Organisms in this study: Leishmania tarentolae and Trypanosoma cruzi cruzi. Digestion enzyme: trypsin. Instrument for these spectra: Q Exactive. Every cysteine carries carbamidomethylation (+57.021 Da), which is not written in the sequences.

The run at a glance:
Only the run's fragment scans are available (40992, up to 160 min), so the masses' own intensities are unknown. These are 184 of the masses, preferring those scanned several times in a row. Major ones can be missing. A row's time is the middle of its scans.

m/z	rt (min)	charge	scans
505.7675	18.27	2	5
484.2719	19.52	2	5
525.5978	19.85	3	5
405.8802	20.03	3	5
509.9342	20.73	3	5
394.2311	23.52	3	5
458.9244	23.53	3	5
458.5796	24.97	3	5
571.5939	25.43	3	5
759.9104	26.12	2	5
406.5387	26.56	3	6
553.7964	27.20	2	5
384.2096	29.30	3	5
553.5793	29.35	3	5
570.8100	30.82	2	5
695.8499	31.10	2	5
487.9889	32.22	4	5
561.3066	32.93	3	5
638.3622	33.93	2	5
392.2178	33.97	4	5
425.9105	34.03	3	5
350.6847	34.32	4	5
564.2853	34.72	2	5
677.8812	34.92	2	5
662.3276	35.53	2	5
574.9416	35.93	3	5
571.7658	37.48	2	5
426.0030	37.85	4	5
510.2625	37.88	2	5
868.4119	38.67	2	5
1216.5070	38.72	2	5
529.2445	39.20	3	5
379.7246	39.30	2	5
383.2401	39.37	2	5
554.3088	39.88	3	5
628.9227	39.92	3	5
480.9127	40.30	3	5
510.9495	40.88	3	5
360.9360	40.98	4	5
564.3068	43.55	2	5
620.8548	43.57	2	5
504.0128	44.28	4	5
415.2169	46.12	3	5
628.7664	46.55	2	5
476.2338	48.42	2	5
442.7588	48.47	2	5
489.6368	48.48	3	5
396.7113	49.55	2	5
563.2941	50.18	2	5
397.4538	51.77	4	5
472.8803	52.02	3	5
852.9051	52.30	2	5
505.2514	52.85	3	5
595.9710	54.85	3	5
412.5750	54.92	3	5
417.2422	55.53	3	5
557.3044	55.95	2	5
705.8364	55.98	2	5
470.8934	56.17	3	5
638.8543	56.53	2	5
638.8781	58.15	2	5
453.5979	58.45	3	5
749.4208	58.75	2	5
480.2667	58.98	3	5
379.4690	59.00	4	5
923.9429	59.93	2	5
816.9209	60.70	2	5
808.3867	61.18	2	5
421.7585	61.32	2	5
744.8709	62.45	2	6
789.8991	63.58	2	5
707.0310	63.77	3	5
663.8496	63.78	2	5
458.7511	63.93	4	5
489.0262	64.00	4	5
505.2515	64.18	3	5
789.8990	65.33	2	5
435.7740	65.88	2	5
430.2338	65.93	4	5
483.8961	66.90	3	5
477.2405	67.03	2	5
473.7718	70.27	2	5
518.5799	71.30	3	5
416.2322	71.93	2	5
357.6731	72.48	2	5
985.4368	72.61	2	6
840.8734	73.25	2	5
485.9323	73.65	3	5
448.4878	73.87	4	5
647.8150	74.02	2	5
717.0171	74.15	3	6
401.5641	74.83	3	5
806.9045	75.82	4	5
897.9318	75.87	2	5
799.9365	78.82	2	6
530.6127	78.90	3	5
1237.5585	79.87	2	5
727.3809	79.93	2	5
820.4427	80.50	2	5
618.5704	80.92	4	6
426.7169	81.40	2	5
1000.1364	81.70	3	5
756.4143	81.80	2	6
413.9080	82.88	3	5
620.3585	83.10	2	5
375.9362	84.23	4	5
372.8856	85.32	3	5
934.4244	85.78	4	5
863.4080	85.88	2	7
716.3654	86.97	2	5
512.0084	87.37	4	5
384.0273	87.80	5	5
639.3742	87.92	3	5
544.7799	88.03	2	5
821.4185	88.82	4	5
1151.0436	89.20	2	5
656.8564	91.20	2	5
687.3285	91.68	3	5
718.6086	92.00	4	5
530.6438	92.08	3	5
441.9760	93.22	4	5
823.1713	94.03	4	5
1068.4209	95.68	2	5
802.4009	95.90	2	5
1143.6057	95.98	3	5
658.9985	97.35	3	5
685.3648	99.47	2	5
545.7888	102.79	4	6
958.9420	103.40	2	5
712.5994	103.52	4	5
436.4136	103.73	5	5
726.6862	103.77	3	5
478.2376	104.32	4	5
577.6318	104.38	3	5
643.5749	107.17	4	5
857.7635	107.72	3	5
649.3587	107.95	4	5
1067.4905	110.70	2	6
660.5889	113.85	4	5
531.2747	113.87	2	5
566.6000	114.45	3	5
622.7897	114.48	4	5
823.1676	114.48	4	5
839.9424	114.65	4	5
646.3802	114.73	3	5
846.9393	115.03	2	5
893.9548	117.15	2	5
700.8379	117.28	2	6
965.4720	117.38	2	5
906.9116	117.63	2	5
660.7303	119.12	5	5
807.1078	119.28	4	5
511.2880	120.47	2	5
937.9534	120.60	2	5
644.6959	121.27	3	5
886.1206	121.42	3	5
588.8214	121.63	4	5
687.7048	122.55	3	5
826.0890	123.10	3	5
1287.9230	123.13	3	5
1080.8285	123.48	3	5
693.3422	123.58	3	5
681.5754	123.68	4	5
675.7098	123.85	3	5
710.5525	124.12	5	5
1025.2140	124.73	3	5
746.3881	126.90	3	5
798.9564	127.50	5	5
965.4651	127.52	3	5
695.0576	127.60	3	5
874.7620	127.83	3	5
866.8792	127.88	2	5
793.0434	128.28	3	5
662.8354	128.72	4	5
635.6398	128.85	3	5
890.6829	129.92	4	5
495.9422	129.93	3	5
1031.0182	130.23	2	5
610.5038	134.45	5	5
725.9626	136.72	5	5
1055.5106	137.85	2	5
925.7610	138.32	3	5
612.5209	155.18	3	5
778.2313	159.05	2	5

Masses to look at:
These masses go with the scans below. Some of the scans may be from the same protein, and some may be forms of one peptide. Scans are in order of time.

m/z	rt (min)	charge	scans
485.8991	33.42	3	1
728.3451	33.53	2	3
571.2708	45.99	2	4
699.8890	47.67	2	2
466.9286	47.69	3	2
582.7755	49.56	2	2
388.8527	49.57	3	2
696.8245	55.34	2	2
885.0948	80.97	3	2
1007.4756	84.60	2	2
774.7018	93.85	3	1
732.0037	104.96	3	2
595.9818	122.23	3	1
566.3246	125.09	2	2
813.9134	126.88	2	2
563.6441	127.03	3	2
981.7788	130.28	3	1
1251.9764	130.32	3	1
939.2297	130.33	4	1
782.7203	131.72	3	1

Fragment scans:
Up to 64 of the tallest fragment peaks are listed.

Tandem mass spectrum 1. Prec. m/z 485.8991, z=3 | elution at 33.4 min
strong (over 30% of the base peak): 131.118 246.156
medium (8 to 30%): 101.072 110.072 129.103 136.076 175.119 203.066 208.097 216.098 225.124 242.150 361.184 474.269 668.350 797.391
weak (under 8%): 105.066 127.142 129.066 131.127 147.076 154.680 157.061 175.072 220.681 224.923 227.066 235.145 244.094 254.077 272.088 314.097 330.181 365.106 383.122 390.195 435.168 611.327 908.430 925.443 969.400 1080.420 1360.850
Labelled peaks: 101.072 imm. Q; 110.072 imm. H; 147.076 internal-SS-CO; 157.061 internal-SS-H2O; 175.072 internal-SS; 175.119 y1; 203.066 internal-DS; 216.098 internal-SQ; 225.124 b2-NH3; 242.150 b2; 244.094 internal-QD; 246.156 y2; 361.184 y3; 390.195 y7-H2O 2+; 474.269 y4; 611.327 y5; 668.350 y6; 797.391 y7; 908.430 y8-NH3; 925.443 y8
Rank 1: IQDSSQEGHIDAR (confidence 0.99)
Source protein: Mitochondrial small ribosomal subunit Rsm22 (LtaPh_2403200, A0A640KIN5)

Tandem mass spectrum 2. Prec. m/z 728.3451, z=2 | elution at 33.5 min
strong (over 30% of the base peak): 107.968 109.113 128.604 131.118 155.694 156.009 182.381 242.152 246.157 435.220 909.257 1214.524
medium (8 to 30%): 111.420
Labelled peaks: 242.152 b2; 246.157 y2; 1214.524 y11
Rank 1: IQDSSQEGHIDAR (confidence 0.60) / something unlisted (confidence 0.40)
Source protein: Mitochondrial small ribosomal subunit Rsm22 (LtaPh_2403200, A0A640KIN5), if the peptide is right

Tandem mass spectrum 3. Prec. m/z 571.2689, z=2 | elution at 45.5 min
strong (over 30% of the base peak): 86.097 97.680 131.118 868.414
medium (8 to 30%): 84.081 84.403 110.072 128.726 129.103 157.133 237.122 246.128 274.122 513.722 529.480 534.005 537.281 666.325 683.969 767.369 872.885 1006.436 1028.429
Labelled peaks: 86.097 imm. L/I; 246.128 a2; 274.122 b2; 537.281 y4; 666.325 y5; 767.369 y6; 868.414 y7; 1028.429 y8
Rank 1: LCTTEAQYR (confidence 0.99)
Source protein: Mitochondrial small ribosomal subunit Rsm22 (LtaPh_2403200, A0A640KIN5)

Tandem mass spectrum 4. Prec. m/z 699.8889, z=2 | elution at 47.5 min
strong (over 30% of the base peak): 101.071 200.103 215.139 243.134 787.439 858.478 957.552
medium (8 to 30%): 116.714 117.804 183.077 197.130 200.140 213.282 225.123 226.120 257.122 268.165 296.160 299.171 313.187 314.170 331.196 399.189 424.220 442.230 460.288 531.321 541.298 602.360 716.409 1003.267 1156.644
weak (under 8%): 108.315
Labelled peaks: 101.071 imm. Q; 200.103 internal-AQ; 215.139 a2; 225.123 b2-H2O; 243.134 b2; 257.122 internal-AAN; 296.160 b3-H2O; 299.171 internal-AQV; 313.187 internal-IAQ; 314.170 b3; 424.220 b4-H2O; 442.230 b4; 460.288 y4; 531.321 y5; 541.298 b5; 602.360 y6; 716.409 y7; 787.439 y8; 858.478 y9; 957.552 y10; 1156.644 y12
Rank 1: EIAQVAANAAANKK (confidence 0.99)
Source protein: Mitochondrial small ribosomal subunit Rsm22 (LtaPh_2403200, A0A640KIN5)

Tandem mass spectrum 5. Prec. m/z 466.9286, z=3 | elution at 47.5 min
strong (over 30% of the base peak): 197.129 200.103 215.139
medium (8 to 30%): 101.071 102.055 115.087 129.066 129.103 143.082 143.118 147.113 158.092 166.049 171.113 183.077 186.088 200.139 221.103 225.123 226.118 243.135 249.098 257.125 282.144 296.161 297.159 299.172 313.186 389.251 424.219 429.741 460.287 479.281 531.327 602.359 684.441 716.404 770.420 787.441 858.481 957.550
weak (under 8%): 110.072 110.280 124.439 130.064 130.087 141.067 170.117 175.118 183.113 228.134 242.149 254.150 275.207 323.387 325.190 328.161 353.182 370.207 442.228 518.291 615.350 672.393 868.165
The same neutral mass as scan 4, at another charge and at about the same time. Recurring here: that scan's b4, y4, y5, y6, y7, y8, y9 and y10.
Labelled peaks: 101.071 imm. Q; 102.055 a1; 129.103 y1-H2O; 130.087 y1-NH3; 147.113 y1; 215.139 a2; 225.123 b2-H2O; 242.149 internal-VAA; 243.135 b2; 257.125 internal-AAN; 275.207 y2; 296.161 b3-H2O; 299.172 internal-AQV; 313.186 internal-IAQ; 328.161 internal-AANA; 370.207 internal-AQVA; 389.251 y3; 424.219 b4-H2O; 429.741 y9 2+; 442.228 b4; 460.287 y4; 479.281 y10 2+; 531.327 y5; 602.359 y6; 716.404 y7; 770.420 y8-NH3; 787.441 y8; 858.481 y9; 957.550 y10
Rank 1: EIAQVAANAAANKK (confidence 0.99)
Source protein: Mitochondrial small ribosomal subunit Rsm22 (LtaPh_2403200, A0A640KIN5)

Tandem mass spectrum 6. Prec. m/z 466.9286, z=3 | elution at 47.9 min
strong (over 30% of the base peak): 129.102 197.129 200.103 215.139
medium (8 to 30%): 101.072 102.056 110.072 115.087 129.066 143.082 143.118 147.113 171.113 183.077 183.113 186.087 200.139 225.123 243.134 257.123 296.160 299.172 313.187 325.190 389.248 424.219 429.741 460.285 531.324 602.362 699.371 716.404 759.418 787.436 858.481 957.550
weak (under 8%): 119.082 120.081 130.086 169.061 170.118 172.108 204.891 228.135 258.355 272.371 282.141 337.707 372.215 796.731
Same precursor as scan 5 and at about the same time. The peaks in common include scan 5's y4, y5, y6, y7, y8, y9, y9 2+ and y10.
Labelled peaks: 101.072 imm. Q; 102.056 a1; 115.087 internal-AA-CO; 129.102 y1-H2O; 130.086 y1-NH3; 143.082 internal-AA; 143.118 internal-VA-CO; 147.113 y1; 171.113 internal-VA; 172.108 internal-AQ-CO; 186.087 internal-AN; 200.103 internal-AQ; 200.139 internal-QV-CO; 215.139 a2; 225.123 b2-H2O; 228.135 internal-QV; 243.134 b2; 257.123 internal-AAN; 296.160 b3-H2O; 299.172 internal-AQV; 313.187 internal-IAQ; 389.248 y3; 424.219 b4-H2O; 429.741 y9 2+; 460.285 y4; 531.324 y5; 602.362 y6; 699.371 y7-NH3; 716.404 y7; 787.436 y8; 858.481 y9; 957.550 y10
Rank 1: EIAQVAANAAANKK (confidence 0.99)
Source protein: Mitochondrial small ribosomal subunit Rsm22 (LtaPh_2403200, A0A640KIN5)

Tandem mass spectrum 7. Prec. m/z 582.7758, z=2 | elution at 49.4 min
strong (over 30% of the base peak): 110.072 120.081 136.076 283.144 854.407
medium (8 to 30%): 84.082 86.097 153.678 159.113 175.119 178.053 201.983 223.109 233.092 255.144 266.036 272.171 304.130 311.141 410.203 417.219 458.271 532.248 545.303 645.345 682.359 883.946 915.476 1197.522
Labelled peaks: 110.072 imm. H; 120.081 imm. F; 136.076 imm. Y; 175.119 y1; 255.144 y2-NH3; 272.171 y2; 283.144 a2; 311.141 b2; 458.271 y4; 545.303 y5; 682.359 y6; 854.407 y8
Rank 1: FYGDHSSVPR (confidence 0.99)
Source protein: Mitochondrial small ribosomal subunit Rsm22 (LtaPh_2403200, A0A640KIN5)

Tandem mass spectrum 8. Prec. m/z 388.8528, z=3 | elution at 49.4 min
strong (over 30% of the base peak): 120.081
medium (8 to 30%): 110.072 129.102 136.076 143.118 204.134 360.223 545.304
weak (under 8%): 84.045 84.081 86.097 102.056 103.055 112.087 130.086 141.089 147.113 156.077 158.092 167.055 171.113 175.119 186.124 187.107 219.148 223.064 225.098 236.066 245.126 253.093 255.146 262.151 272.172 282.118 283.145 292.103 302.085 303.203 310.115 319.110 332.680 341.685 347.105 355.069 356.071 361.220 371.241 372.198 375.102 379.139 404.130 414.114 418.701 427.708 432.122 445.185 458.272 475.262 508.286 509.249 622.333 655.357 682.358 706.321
Same neutral mass as scan 7, in a different charge state and at about the same time. The peaks in common include scan 7's y1, y2, y4, y5 and y6.
Labelled peaks: 110.072 imm. H; 112.087 imm. R-NH3; 120.081 imm. F; 136.076 imm. Y; 158.092 y1-NH3; 175.119 y1; 186.124 y3 2+; 187.107 internal-SV; 225.098 internal-HS; 253.093 internal-DH; 255.146 y2-NH3; 272.172 y2; 283.145 a2; 310.115 internal-GDH; 332.680 y6-H2O 2+; 341.685 y6 2+; 371.241 y3; 418.701 y8-H2O 2+; 427.708 y8 2+; 458.272 y4; 545.304 y5; 682.358 y6
Rank 1: FYGDHSSVPR (confidence 0.99)
Source protein: Mitochondrial small ribosomal subunit Rsm22 (LtaPh_2403200, A0A640KIN5)
Likely interfering peptide: TNRHFFVSR (3+), giving 262.151 y2; 361.220 y3; 372.198 b3; 508.286 y4; 655.357 y5

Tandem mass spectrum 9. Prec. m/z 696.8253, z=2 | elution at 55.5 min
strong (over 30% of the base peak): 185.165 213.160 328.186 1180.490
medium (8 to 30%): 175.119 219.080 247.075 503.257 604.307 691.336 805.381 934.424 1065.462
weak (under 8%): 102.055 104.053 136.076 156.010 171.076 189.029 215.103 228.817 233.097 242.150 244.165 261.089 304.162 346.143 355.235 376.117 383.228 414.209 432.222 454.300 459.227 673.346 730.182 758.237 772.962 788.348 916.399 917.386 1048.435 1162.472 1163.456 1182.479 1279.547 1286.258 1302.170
Labelled peaks: 102.055 imm. E; 104.053 imm. M; 175.119 y1; 185.165 a2; 213.160 b2; 215.103 internal-VD; 219.080 internal-DM-CO; 233.097 internal-ME-CO; 247.075 internal-DM; 261.089 internal-ME; 304.162 y2; 328.186 b3; 346.143 internal-VDM; 376.117 internal-DME; 414.209 y3-H2O; 432.222 y3; 459.227 b4; 503.257 y4; 604.307 y5; 691.336 y6; 788.348 y7-NH3; 805.381 y7; 934.424 y8; 1048.435 y9-NH3; 1065.462 y9; 1162.472 y10-H2O; 1163.456 y10-NH3; 1180.490 y10; 1279.547 y11
Rank 1: LVDMENSTAQER (confidence 0.99)
Source protein: Mitochondrial small ribosomal subunit Rsm22 (LtaPh_2403200, A0A640KIN5)

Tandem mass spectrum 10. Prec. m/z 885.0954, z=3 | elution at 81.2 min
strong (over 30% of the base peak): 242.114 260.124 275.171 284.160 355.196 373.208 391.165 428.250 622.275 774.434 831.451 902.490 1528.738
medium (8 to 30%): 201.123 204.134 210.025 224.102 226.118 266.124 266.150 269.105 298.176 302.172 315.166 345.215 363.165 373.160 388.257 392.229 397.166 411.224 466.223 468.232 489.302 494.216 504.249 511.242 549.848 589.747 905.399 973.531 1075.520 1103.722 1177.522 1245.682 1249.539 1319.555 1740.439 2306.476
Labelled peaks: 201.123 b2; 204.134 y2; 224.102 internal-GPS-H2O; 226.118 internal-QP; 242.114 internal-GPS; 260.124 internal-STA; 266.124 internal-HQ; 269.105 internal-MH; 275.171 y3; 284.160 b3-H2O; 302.172 b3; 345.215 a4; 355.196 b4-H2O; 373.208 b4; 388.257 y4; 391.165 internal-STAM; 397.166 internal-MHQ; 489.302 y5; 494.216 internal-MHQP; 504.249 b5; 622.275 internal-PGAMHQ; 774.434 y8; 831.451 y9; 902.490 y10; 973.531 y11; 1075.520 y23 2+; 1528.738 y17
Rank 1: ISTAMPGAMHQPGESGQAAGPSTTIAGK (confidence 0.90)
Source protein: Mitochondrial small ribosomal subunit Rsm22 (LtaPh_2403200, A0A640KIN5)

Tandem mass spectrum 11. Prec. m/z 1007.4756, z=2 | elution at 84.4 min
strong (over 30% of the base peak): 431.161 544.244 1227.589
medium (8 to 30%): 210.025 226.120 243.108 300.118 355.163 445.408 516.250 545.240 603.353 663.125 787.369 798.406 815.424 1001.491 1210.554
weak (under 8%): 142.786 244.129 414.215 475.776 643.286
Labelled peaks: 226.120 b2-H2O; 243.108 internal-NQ; 244.129 b2; 300.118 internal-PSD; 431.161 internal-PSDM; 544.244 internal-PSDMI; 603.353 y5; 787.369 b7; 798.406 y7-NH3; 815.424 y7; 1001.491 y9; 1210.554 y11-NH3; 1227.589 y11
Rank 1: DKPSDMIPEGEPDTLNQK (confidence 0.90)
Source protein: Mitochondrial small ribosomal subunit Rsm22 (LtaPh_2403200, A0A640KIN5)

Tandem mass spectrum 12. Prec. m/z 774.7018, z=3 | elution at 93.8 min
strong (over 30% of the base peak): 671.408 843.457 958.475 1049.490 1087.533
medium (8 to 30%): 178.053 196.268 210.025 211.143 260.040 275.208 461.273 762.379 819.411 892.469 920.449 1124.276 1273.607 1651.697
Labelled peaks: 211.143 internal-PL; 275.208 y2; 461.273 y4; 671.408 y6; 762.379 b6; 819.411 b7; 843.457 y8; 920.449 b8; 958.475 y9; 1049.490 b9; 1087.533 y10; 1273.607 y11; 1651.697 b14
Rank 1: YREVVDGTEWEDGDPLGEKK (confidence 0.99)
Source protein: Mitochondrial small ribosomal subunit Rsm22 (LtaPh_2403200, A0A640KIN5)

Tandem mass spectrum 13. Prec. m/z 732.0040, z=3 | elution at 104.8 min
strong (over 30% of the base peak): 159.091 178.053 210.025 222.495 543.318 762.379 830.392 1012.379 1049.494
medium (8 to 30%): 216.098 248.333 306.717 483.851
Relative to scan 12, the neutral mass is about 128.09 Da lighter. Shared peaks include that scan's b6 and b9. Moved by the same mass: scan 12's y6 to 543.318 (y5 here), y9 to 830.392 (y8 here).
Labelled peaks: 159.091 imm. W; 543.318 y5; 762.379 b6; 830.392 y8; 1049.494 b9
Rank 1: YREVVDGTEWEDGDPLGEK (confidence 0.60) / something unlisted (confidence 0.40)
Source protein: Mitochondrial small ribosomal subunit Rsm22 (LtaPh_2403200, A0A640KIN5), if the peptide is right

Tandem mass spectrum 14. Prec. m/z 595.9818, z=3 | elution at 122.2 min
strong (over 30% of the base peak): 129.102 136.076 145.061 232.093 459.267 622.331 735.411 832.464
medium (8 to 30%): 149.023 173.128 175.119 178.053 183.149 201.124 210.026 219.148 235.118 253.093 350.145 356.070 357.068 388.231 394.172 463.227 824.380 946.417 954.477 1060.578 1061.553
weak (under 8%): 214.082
Labelled peaks: 136.076 imm. Y; 145.061 b2; 173.128 internal-SL-CO; 175.119 y1; 201.124 internal-SL; 214.082 b3-H2O; 232.093 b3; 235.118 internal-PH; 253.093 internal-HD; 350.145 internal-PHD; 388.231 y3; 459.267 y4; 463.227 internal-PHDL; 622.331 y5; 735.411 y6; 832.464 y7; 954.477 b9; 1060.578 y9
Rank 1: SGSLFPHDLPLYAVNR (confidence 0.99)
Source protein: Mitochondrial small ribosomal subunit Rsm22 (LtaPh_2403200, A0A640KIN5)

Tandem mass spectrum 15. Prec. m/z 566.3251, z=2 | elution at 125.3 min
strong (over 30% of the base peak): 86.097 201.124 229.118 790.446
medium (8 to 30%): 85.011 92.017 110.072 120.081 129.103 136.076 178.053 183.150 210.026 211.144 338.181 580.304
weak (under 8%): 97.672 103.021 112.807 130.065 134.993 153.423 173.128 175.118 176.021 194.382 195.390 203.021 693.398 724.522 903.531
Labelled peaks: 86.097 imm. L/I; 136.076 imm. Y; 175.118 y1; 183.150 internal-IP-CO; 201.124 a2; 211.144 internal-IP; 229.118 b2; 338.181 y2; 580.304 y4; 693.398 y5; 790.446 y6; 903.531 y7
Rank 1: DIIPIIEYR (confidence 0.99)
Source protein: Mitochondrial small ribosomal subunit Rsm22 (LtaPh_2403200, A0A640KIN5)

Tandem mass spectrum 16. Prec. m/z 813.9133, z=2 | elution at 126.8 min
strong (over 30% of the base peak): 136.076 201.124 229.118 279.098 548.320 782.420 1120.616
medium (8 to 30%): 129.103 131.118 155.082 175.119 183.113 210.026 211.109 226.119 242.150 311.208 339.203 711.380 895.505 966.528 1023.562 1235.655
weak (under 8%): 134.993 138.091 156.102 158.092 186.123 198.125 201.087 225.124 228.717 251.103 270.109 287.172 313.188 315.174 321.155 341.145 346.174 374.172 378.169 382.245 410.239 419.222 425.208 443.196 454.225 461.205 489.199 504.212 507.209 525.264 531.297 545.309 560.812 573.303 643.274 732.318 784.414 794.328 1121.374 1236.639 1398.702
Labelled peaks: 136.076 imm. Y; 155.082 internal-PG; 158.092 y1-NH3; 175.119 y1; 201.124 a2; 211.109 b2-H2O; 226.119 internal-PGA; 229.118 b2; 242.150 internal-GAL; 251.103 internal-YD-CO; 270.109 internal-DPG; 279.098 internal-YD; 313.188 internal-GALA; 321.155 y2-NH3; 339.203 internal-PGAL; 341.145 internal-DPGA; 374.172 b3-H2O; 378.169 internal-VYD; 410.239 internal-PGALA; 489.199 b4-H2O; 507.209 b4; 531.297 y4-NH3; 548.320 y4; 560.812 y10 2+; 573.303 internal-PGALAY; 643.274 b6-H2O; 711.380 y5; 732.318 b7; 782.420 y6; 895.505 y7; 1023.562 y9; 1120.616 y10; 1398.702 y12
Rank 1: EVYDPGALAYPLYR (confidence 0.99)
Source protein: Mitochondrial small ribosomal subunit Rsm22 (LtaPh_2403200, A0A640KIN5)

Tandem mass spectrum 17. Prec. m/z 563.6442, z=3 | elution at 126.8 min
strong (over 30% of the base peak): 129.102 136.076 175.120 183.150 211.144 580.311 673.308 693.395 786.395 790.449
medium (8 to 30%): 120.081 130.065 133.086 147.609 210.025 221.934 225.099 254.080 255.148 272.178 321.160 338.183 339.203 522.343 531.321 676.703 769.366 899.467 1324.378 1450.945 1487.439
Relative to scan 15, this peptide measures about 557.28 Da heavier. Shared peaks include scan 15's y1, y2, y4, y5 and y6. Shifted by that mass: that scan's b2 to 786.395 (b6 here).
Labelled peaks: 136.076 imm. Y; 175.120 y1; 183.150 internal-IP-CO; 211.144 internal-IP; 321.160 y2-NH3; 338.183 y2; 580.311 y4; 673.308 b5; 693.395 y5; 769.366 b6-NH3; 786.395 b6; 790.449 y6
Rank 1: QCLRDIIPIIEYR (confidence 0.99)
Source protein: Mitochondrial small ribosomal subunit Rsm22 (LtaPh_2403200, A0A640KIN5)

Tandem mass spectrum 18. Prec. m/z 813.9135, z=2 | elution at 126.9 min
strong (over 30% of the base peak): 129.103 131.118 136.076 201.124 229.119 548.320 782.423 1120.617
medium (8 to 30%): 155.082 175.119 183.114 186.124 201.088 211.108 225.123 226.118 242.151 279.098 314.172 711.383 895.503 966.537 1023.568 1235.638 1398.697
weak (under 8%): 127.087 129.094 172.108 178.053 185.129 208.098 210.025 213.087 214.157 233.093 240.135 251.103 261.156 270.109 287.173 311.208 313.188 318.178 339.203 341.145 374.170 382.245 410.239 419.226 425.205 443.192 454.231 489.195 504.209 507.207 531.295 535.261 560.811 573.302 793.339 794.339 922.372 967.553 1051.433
Same precursor as scan 16 and at about the same time. Recurring here: that scan's y4, y5, y6, y7, y9, y10, y10 2+ and y12.
Labelled peaks: 127.087 internal-PG-CO; 136.076 imm. Y; 155.082 internal-PG; 175.119 y1; 185.129 internal-AL; 201.124 a2; 211.108 b2-H2O; 213.087 internal-DP; 226.118 internal-PGA; 229.119 b2; 242.151 internal-GAL; 251.103 internal-YD-CO; 270.109 internal-DPG; 279.098 internal-YD; 313.188 internal-GALA; 339.203 internal-PGAL; 341.145 internal-DPGA; 374.170 b3-H2O; 410.239 internal-PGALA; 419.226 internal-ALAY; 489.195 b4-H2O; 507.207 b4; 531.295 y4-NH3; 548.320 y4; 560.811 y10 2+; 573.302 internal-PGALAY; 711.383 y5; 782.423 y6; 895.503 y7; 966.537 y8; 1023.568 y9; 1120.617 y10; 1235.638 y11; 1398.697 y12
Rank 1: EVYDPGALAYPLYR (confidence 0.99)
Source protein: Mitochondrial small ribosomal subunit Rsm22 (LtaPh_2403200, A0A640KIN5)

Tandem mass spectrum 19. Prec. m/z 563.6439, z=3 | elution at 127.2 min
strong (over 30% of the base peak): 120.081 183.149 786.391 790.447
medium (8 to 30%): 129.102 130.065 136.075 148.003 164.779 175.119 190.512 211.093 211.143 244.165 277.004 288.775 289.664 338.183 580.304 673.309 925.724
Same precursor as scan 17 and at about the same time. The peaks in common include scan 17's b5, b6, y1, y2, y4 and y6.
Labelled peaks: 136.075 imm. Y; 175.119 y1; 338.183 y2; 580.304 y4; 673.309 b5; 786.391 b6; 790.447 y6
Rank 1: QCLRDIIPIIEYR (confidence 0.99)
Source protein: Mitochondrial small ribosomal subunit Rsm22 (LtaPh_2403200, A0A640KIN5)

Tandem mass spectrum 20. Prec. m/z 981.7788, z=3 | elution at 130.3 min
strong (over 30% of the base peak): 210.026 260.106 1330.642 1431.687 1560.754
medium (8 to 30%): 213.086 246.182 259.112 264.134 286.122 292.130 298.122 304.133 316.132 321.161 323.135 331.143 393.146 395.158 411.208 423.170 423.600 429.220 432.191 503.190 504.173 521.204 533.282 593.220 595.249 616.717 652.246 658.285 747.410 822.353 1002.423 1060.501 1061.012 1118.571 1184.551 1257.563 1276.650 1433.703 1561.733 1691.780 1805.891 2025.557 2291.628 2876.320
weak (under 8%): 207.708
Labelled peaks: 246.182 y2; 286.122 b3-H2O; 298.122 internal-PMS-H2O; 304.133 b3; 316.132 internal-PMS; 331.143 internal-AMQ; 423.170 internal-MQY; 429.220 internal-PMSL; 432.191 b4; 521.204 internal-QYND; 595.249 b5; 747.410 y6; 1060.501 y18 2+; 1118.571 y9; 1330.642 y11; 1431.687 y12; 1560.754 y13; 1691.780 y14
Rank 1: TAMQYNDPMSLMETPDEELSREEVK (confidence 0.90)
Source protein: Mitochondrial small ribosomal subunit Rsm22 (LtaPh_2403200, A0A640KIN5)

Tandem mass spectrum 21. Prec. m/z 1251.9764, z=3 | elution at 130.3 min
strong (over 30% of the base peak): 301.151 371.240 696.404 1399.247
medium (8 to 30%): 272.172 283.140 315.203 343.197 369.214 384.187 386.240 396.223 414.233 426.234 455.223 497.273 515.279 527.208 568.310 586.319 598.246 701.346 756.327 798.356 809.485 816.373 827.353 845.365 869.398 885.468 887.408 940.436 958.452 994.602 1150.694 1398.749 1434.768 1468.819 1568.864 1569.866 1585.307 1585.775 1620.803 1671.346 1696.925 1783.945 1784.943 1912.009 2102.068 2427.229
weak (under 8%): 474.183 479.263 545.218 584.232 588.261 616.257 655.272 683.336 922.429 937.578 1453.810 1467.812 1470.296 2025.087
Labelled peaks: 272.172 y2; 283.140 internal-TQA-H2O; 301.151 internal-TQA; 315.203 a4; 343.197 b4; 371.240 y3; 386.240 a5; 396.223 b5-H2O; 414.233 b5; 497.273 b6-H2O; 515.279 b6; 568.310 b7-H2O; 586.319 b7; 683.336 b8-H2O; 696.404 y6; 701.346 b8; 798.356 b9-H2O; 809.485 y7; 816.373 b9; 869.398 b10-H2O; 887.408 b10; 937.578 y8; 940.436 b11-H2O; 958.452 b11; 994.602 y9; 1150.694 y11; 1398.749 y28 2+; 1399.247 y28 2+ 13C; 1467.812 y14; 1468.819 y14 13C; 1568.864 y15; 1569.866 y15 13C; 1696.925 y17; 1783.945 y18; 1784.943 y18 13C; 1912.009 y19; 2025.087 y20
Rank 1: LTGAATADDAAPSSTVTQALQSGATSTEGVGKLPLDVPR (confidence 0.99)
Source protein: Mitochondrial small ribosomal subunit Rsm22 (LtaPh_2403200, A0A640KIN5)

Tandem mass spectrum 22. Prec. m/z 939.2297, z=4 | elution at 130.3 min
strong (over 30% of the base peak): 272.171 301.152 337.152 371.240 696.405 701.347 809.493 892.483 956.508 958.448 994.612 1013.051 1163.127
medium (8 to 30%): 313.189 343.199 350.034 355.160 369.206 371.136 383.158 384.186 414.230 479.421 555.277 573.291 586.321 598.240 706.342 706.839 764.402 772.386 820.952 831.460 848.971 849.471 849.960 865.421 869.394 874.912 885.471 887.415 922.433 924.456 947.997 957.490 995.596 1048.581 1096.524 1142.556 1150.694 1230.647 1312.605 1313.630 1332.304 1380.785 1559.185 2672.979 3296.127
The same neutral mass as scan 21, in a different charge state and at about the same time. The peaks in common include that scan's b10, b11, y2, y3, y6, y7, y9 and y11.
Labelled peaks: 272.171 y2; 301.152 internal-TQA; 313.189 internal-QAL; 343.199 b4; 355.160 internal-DAAP; 371.240 y3; 414.230 b5; 573.291 internal-PSSTVT; 586.321 b7; 696.405 y6; 701.347 b8; 809.493 y7; 848.971 y17 2+; 849.471 y17 2+ 13C; 869.394 b10-H2O; 887.415 b10; 892.483 y18 2+; 947.997 y19-NH3 2+; 956.508 y19 2+; 958.448 b11; 994.612 y9; 1013.051 y20 2+; 1048.581 y21 2+; 1150.694 y11; 1163.127 y23 2+; 1312.605 b15-H2O; 1380.785 y13
Rank 1: LTGAATADDAAPSSTVTQALQSGATSTEGVGKLPLDVPR (confidence 0.90)
Source protein: Mitochondrial small ribosomal subunit Rsm22 (LtaPh_2403200, A0A640KIN5)

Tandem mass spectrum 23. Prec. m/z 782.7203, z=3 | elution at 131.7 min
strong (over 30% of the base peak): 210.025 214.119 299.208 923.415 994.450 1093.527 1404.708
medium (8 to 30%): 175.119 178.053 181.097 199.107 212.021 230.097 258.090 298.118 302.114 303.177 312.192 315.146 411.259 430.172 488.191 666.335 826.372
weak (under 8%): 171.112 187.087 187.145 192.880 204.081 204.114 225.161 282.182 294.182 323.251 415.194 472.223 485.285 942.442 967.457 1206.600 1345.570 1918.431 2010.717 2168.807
Labelled peaks: 171.112 internal-GL; 175.119 y1; 181.097 internal-PT-H2O; 199.107 internal-PT; 214.119 b3; 230.097 internal-PC-CO; 258.090 internal-PC; 294.182 internal-PTI-H2O; 302.114 internal-WD; 303.177 y2; 312.192 internal-PTI; 315.146 internal-WQ; 411.259 internal-PTIV; 415.194 y3-NH3; 430.172 internal-DWQ; 472.223 internal-GLWD; 488.191 internal-WDW; 666.335 y5; 826.372 y6; 923.415 y7; 942.442 b8; 994.450 y8; 1093.527 y9; 1206.600 y10; 1404.708 y12
Rank 1: GVGLWDWQPTIVAPCPHEQR (confidence 0.99)
Source protein: Mitochondrial small ribosomal subunit Rsm22 (LtaPh_2403200, A0A640KIN5)

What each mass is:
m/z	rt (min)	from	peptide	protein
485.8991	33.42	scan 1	IQDSSQEGHIDAR	Mitochondrial small ribosomal subunit Rsm22 (A0A640KIN5)
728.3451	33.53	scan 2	IQDSSQEGHIDAR (uncertain)	Mitochondrial small ribosomal subunit Rsm22 (A0A640KIN5), if the peptide is right
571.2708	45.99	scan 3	LCTTEAQYR	Mitochondrial small ribosomal subunit Rsm22 (A0A640KIN5)
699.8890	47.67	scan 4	EIAQVAANAAANKK	Mitochondrial small ribosomal subunit Rsm22 (A0A640KIN5)
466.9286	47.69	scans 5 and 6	EIAQVAANAAANKK	Mitochondrial small ribosomal subunit Rsm22 (A0A640KIN5)
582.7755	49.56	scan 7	FYGDHSSVPR	Mitochondrial small ribosomal subunit Rsm22 (A0A640KIN5)
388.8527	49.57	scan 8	FYGDHSSVPR	Mitochondrial small ribosomal subunit Rsm22 (A0A640KIN5)
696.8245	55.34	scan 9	LVDMENSTAQER	Mitochondrial small ribosomal subunit Rsm22 (A0A640KIN5)
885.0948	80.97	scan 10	ISTAMPGAMHQPGESGQAAGPSTTIAGK	Mitochondrial small ribosomal subunit Rsm22 (A0A640KIN5)
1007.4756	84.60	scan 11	DKPSDMIPEGEPDTLNQK	Mitochondrial small ribosomal subunit Rsm22 (A0A640KIN5)
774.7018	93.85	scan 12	YREVVDGTEWEDGDPLGEKK	Mitochondrial small ribosomal subunit Rsm22 (A0A640KIN5)
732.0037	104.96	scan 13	YREVVDGTEWEDGDPLGEK (uncertain)	Mitochondrial small ribosomal subunit Rsm22 (A0A640KIN5), if the peptide is right
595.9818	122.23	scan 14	SGSLFPHDLPLYAVNR	Mitochondrial small ribosomal subunit Rsm22 (A0A640KIN5)
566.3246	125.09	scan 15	DIIPIIEYR	Mitochondrial small ribosomal subunit Rsm22 (A0A640KIN5)
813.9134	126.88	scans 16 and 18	EVYDPGALAYPLYR	Mitochondrial small ribosomal subunit Rsm22 (A0A640KIN5)
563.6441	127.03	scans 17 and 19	QCLRDIIPIIEYR	Mitochondrial small ribosomal subunit Rsm22 (A0A640KIN5)
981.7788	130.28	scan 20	TAMQYNDPMSLMETPDEELSREEVK	Mitochondrial small ribosomal subunit Rsm22 (A0A640KIN5)
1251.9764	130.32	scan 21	LTGAATADDAAPSSTVTQALQSGATSTEGVGKLPLDVPR	Mitochondrial small ribosomal subunit Rsm22 (A0A640KIN5)
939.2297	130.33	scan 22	LTGAATADDAAPSSTVTQALQSGATSTEGVGKLPLDVPR	Mitochondrial small ribosomal subunit Rsm22 (A0A640KIN5)
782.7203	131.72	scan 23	GVGLWDWQPTIVAPCPHEQR	Mitochondrial small ribosomal subunit Rsm22 (A0A640KIN5)

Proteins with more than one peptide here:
- Scans 1, 3, 4, 5, 6, 7, 8, 9, 10, 11, 12, 14, 15, 16, 17, 18, 19, 20, 21, 22 and 23: 15 peptides of Mitochondrial small ribosomal subunit Rsm22 (LtaPh_2403200, A0A640KIN5). These scans cover residues 48-75, 159-171, 182-199, 310-323, 386-399, 410-429, 463-474, 583-602, 619-627, 718-756, 855-864, 884-899, 920-944 and 971-983 of its 1040 residues. Scans 2 and 13 may belong here too.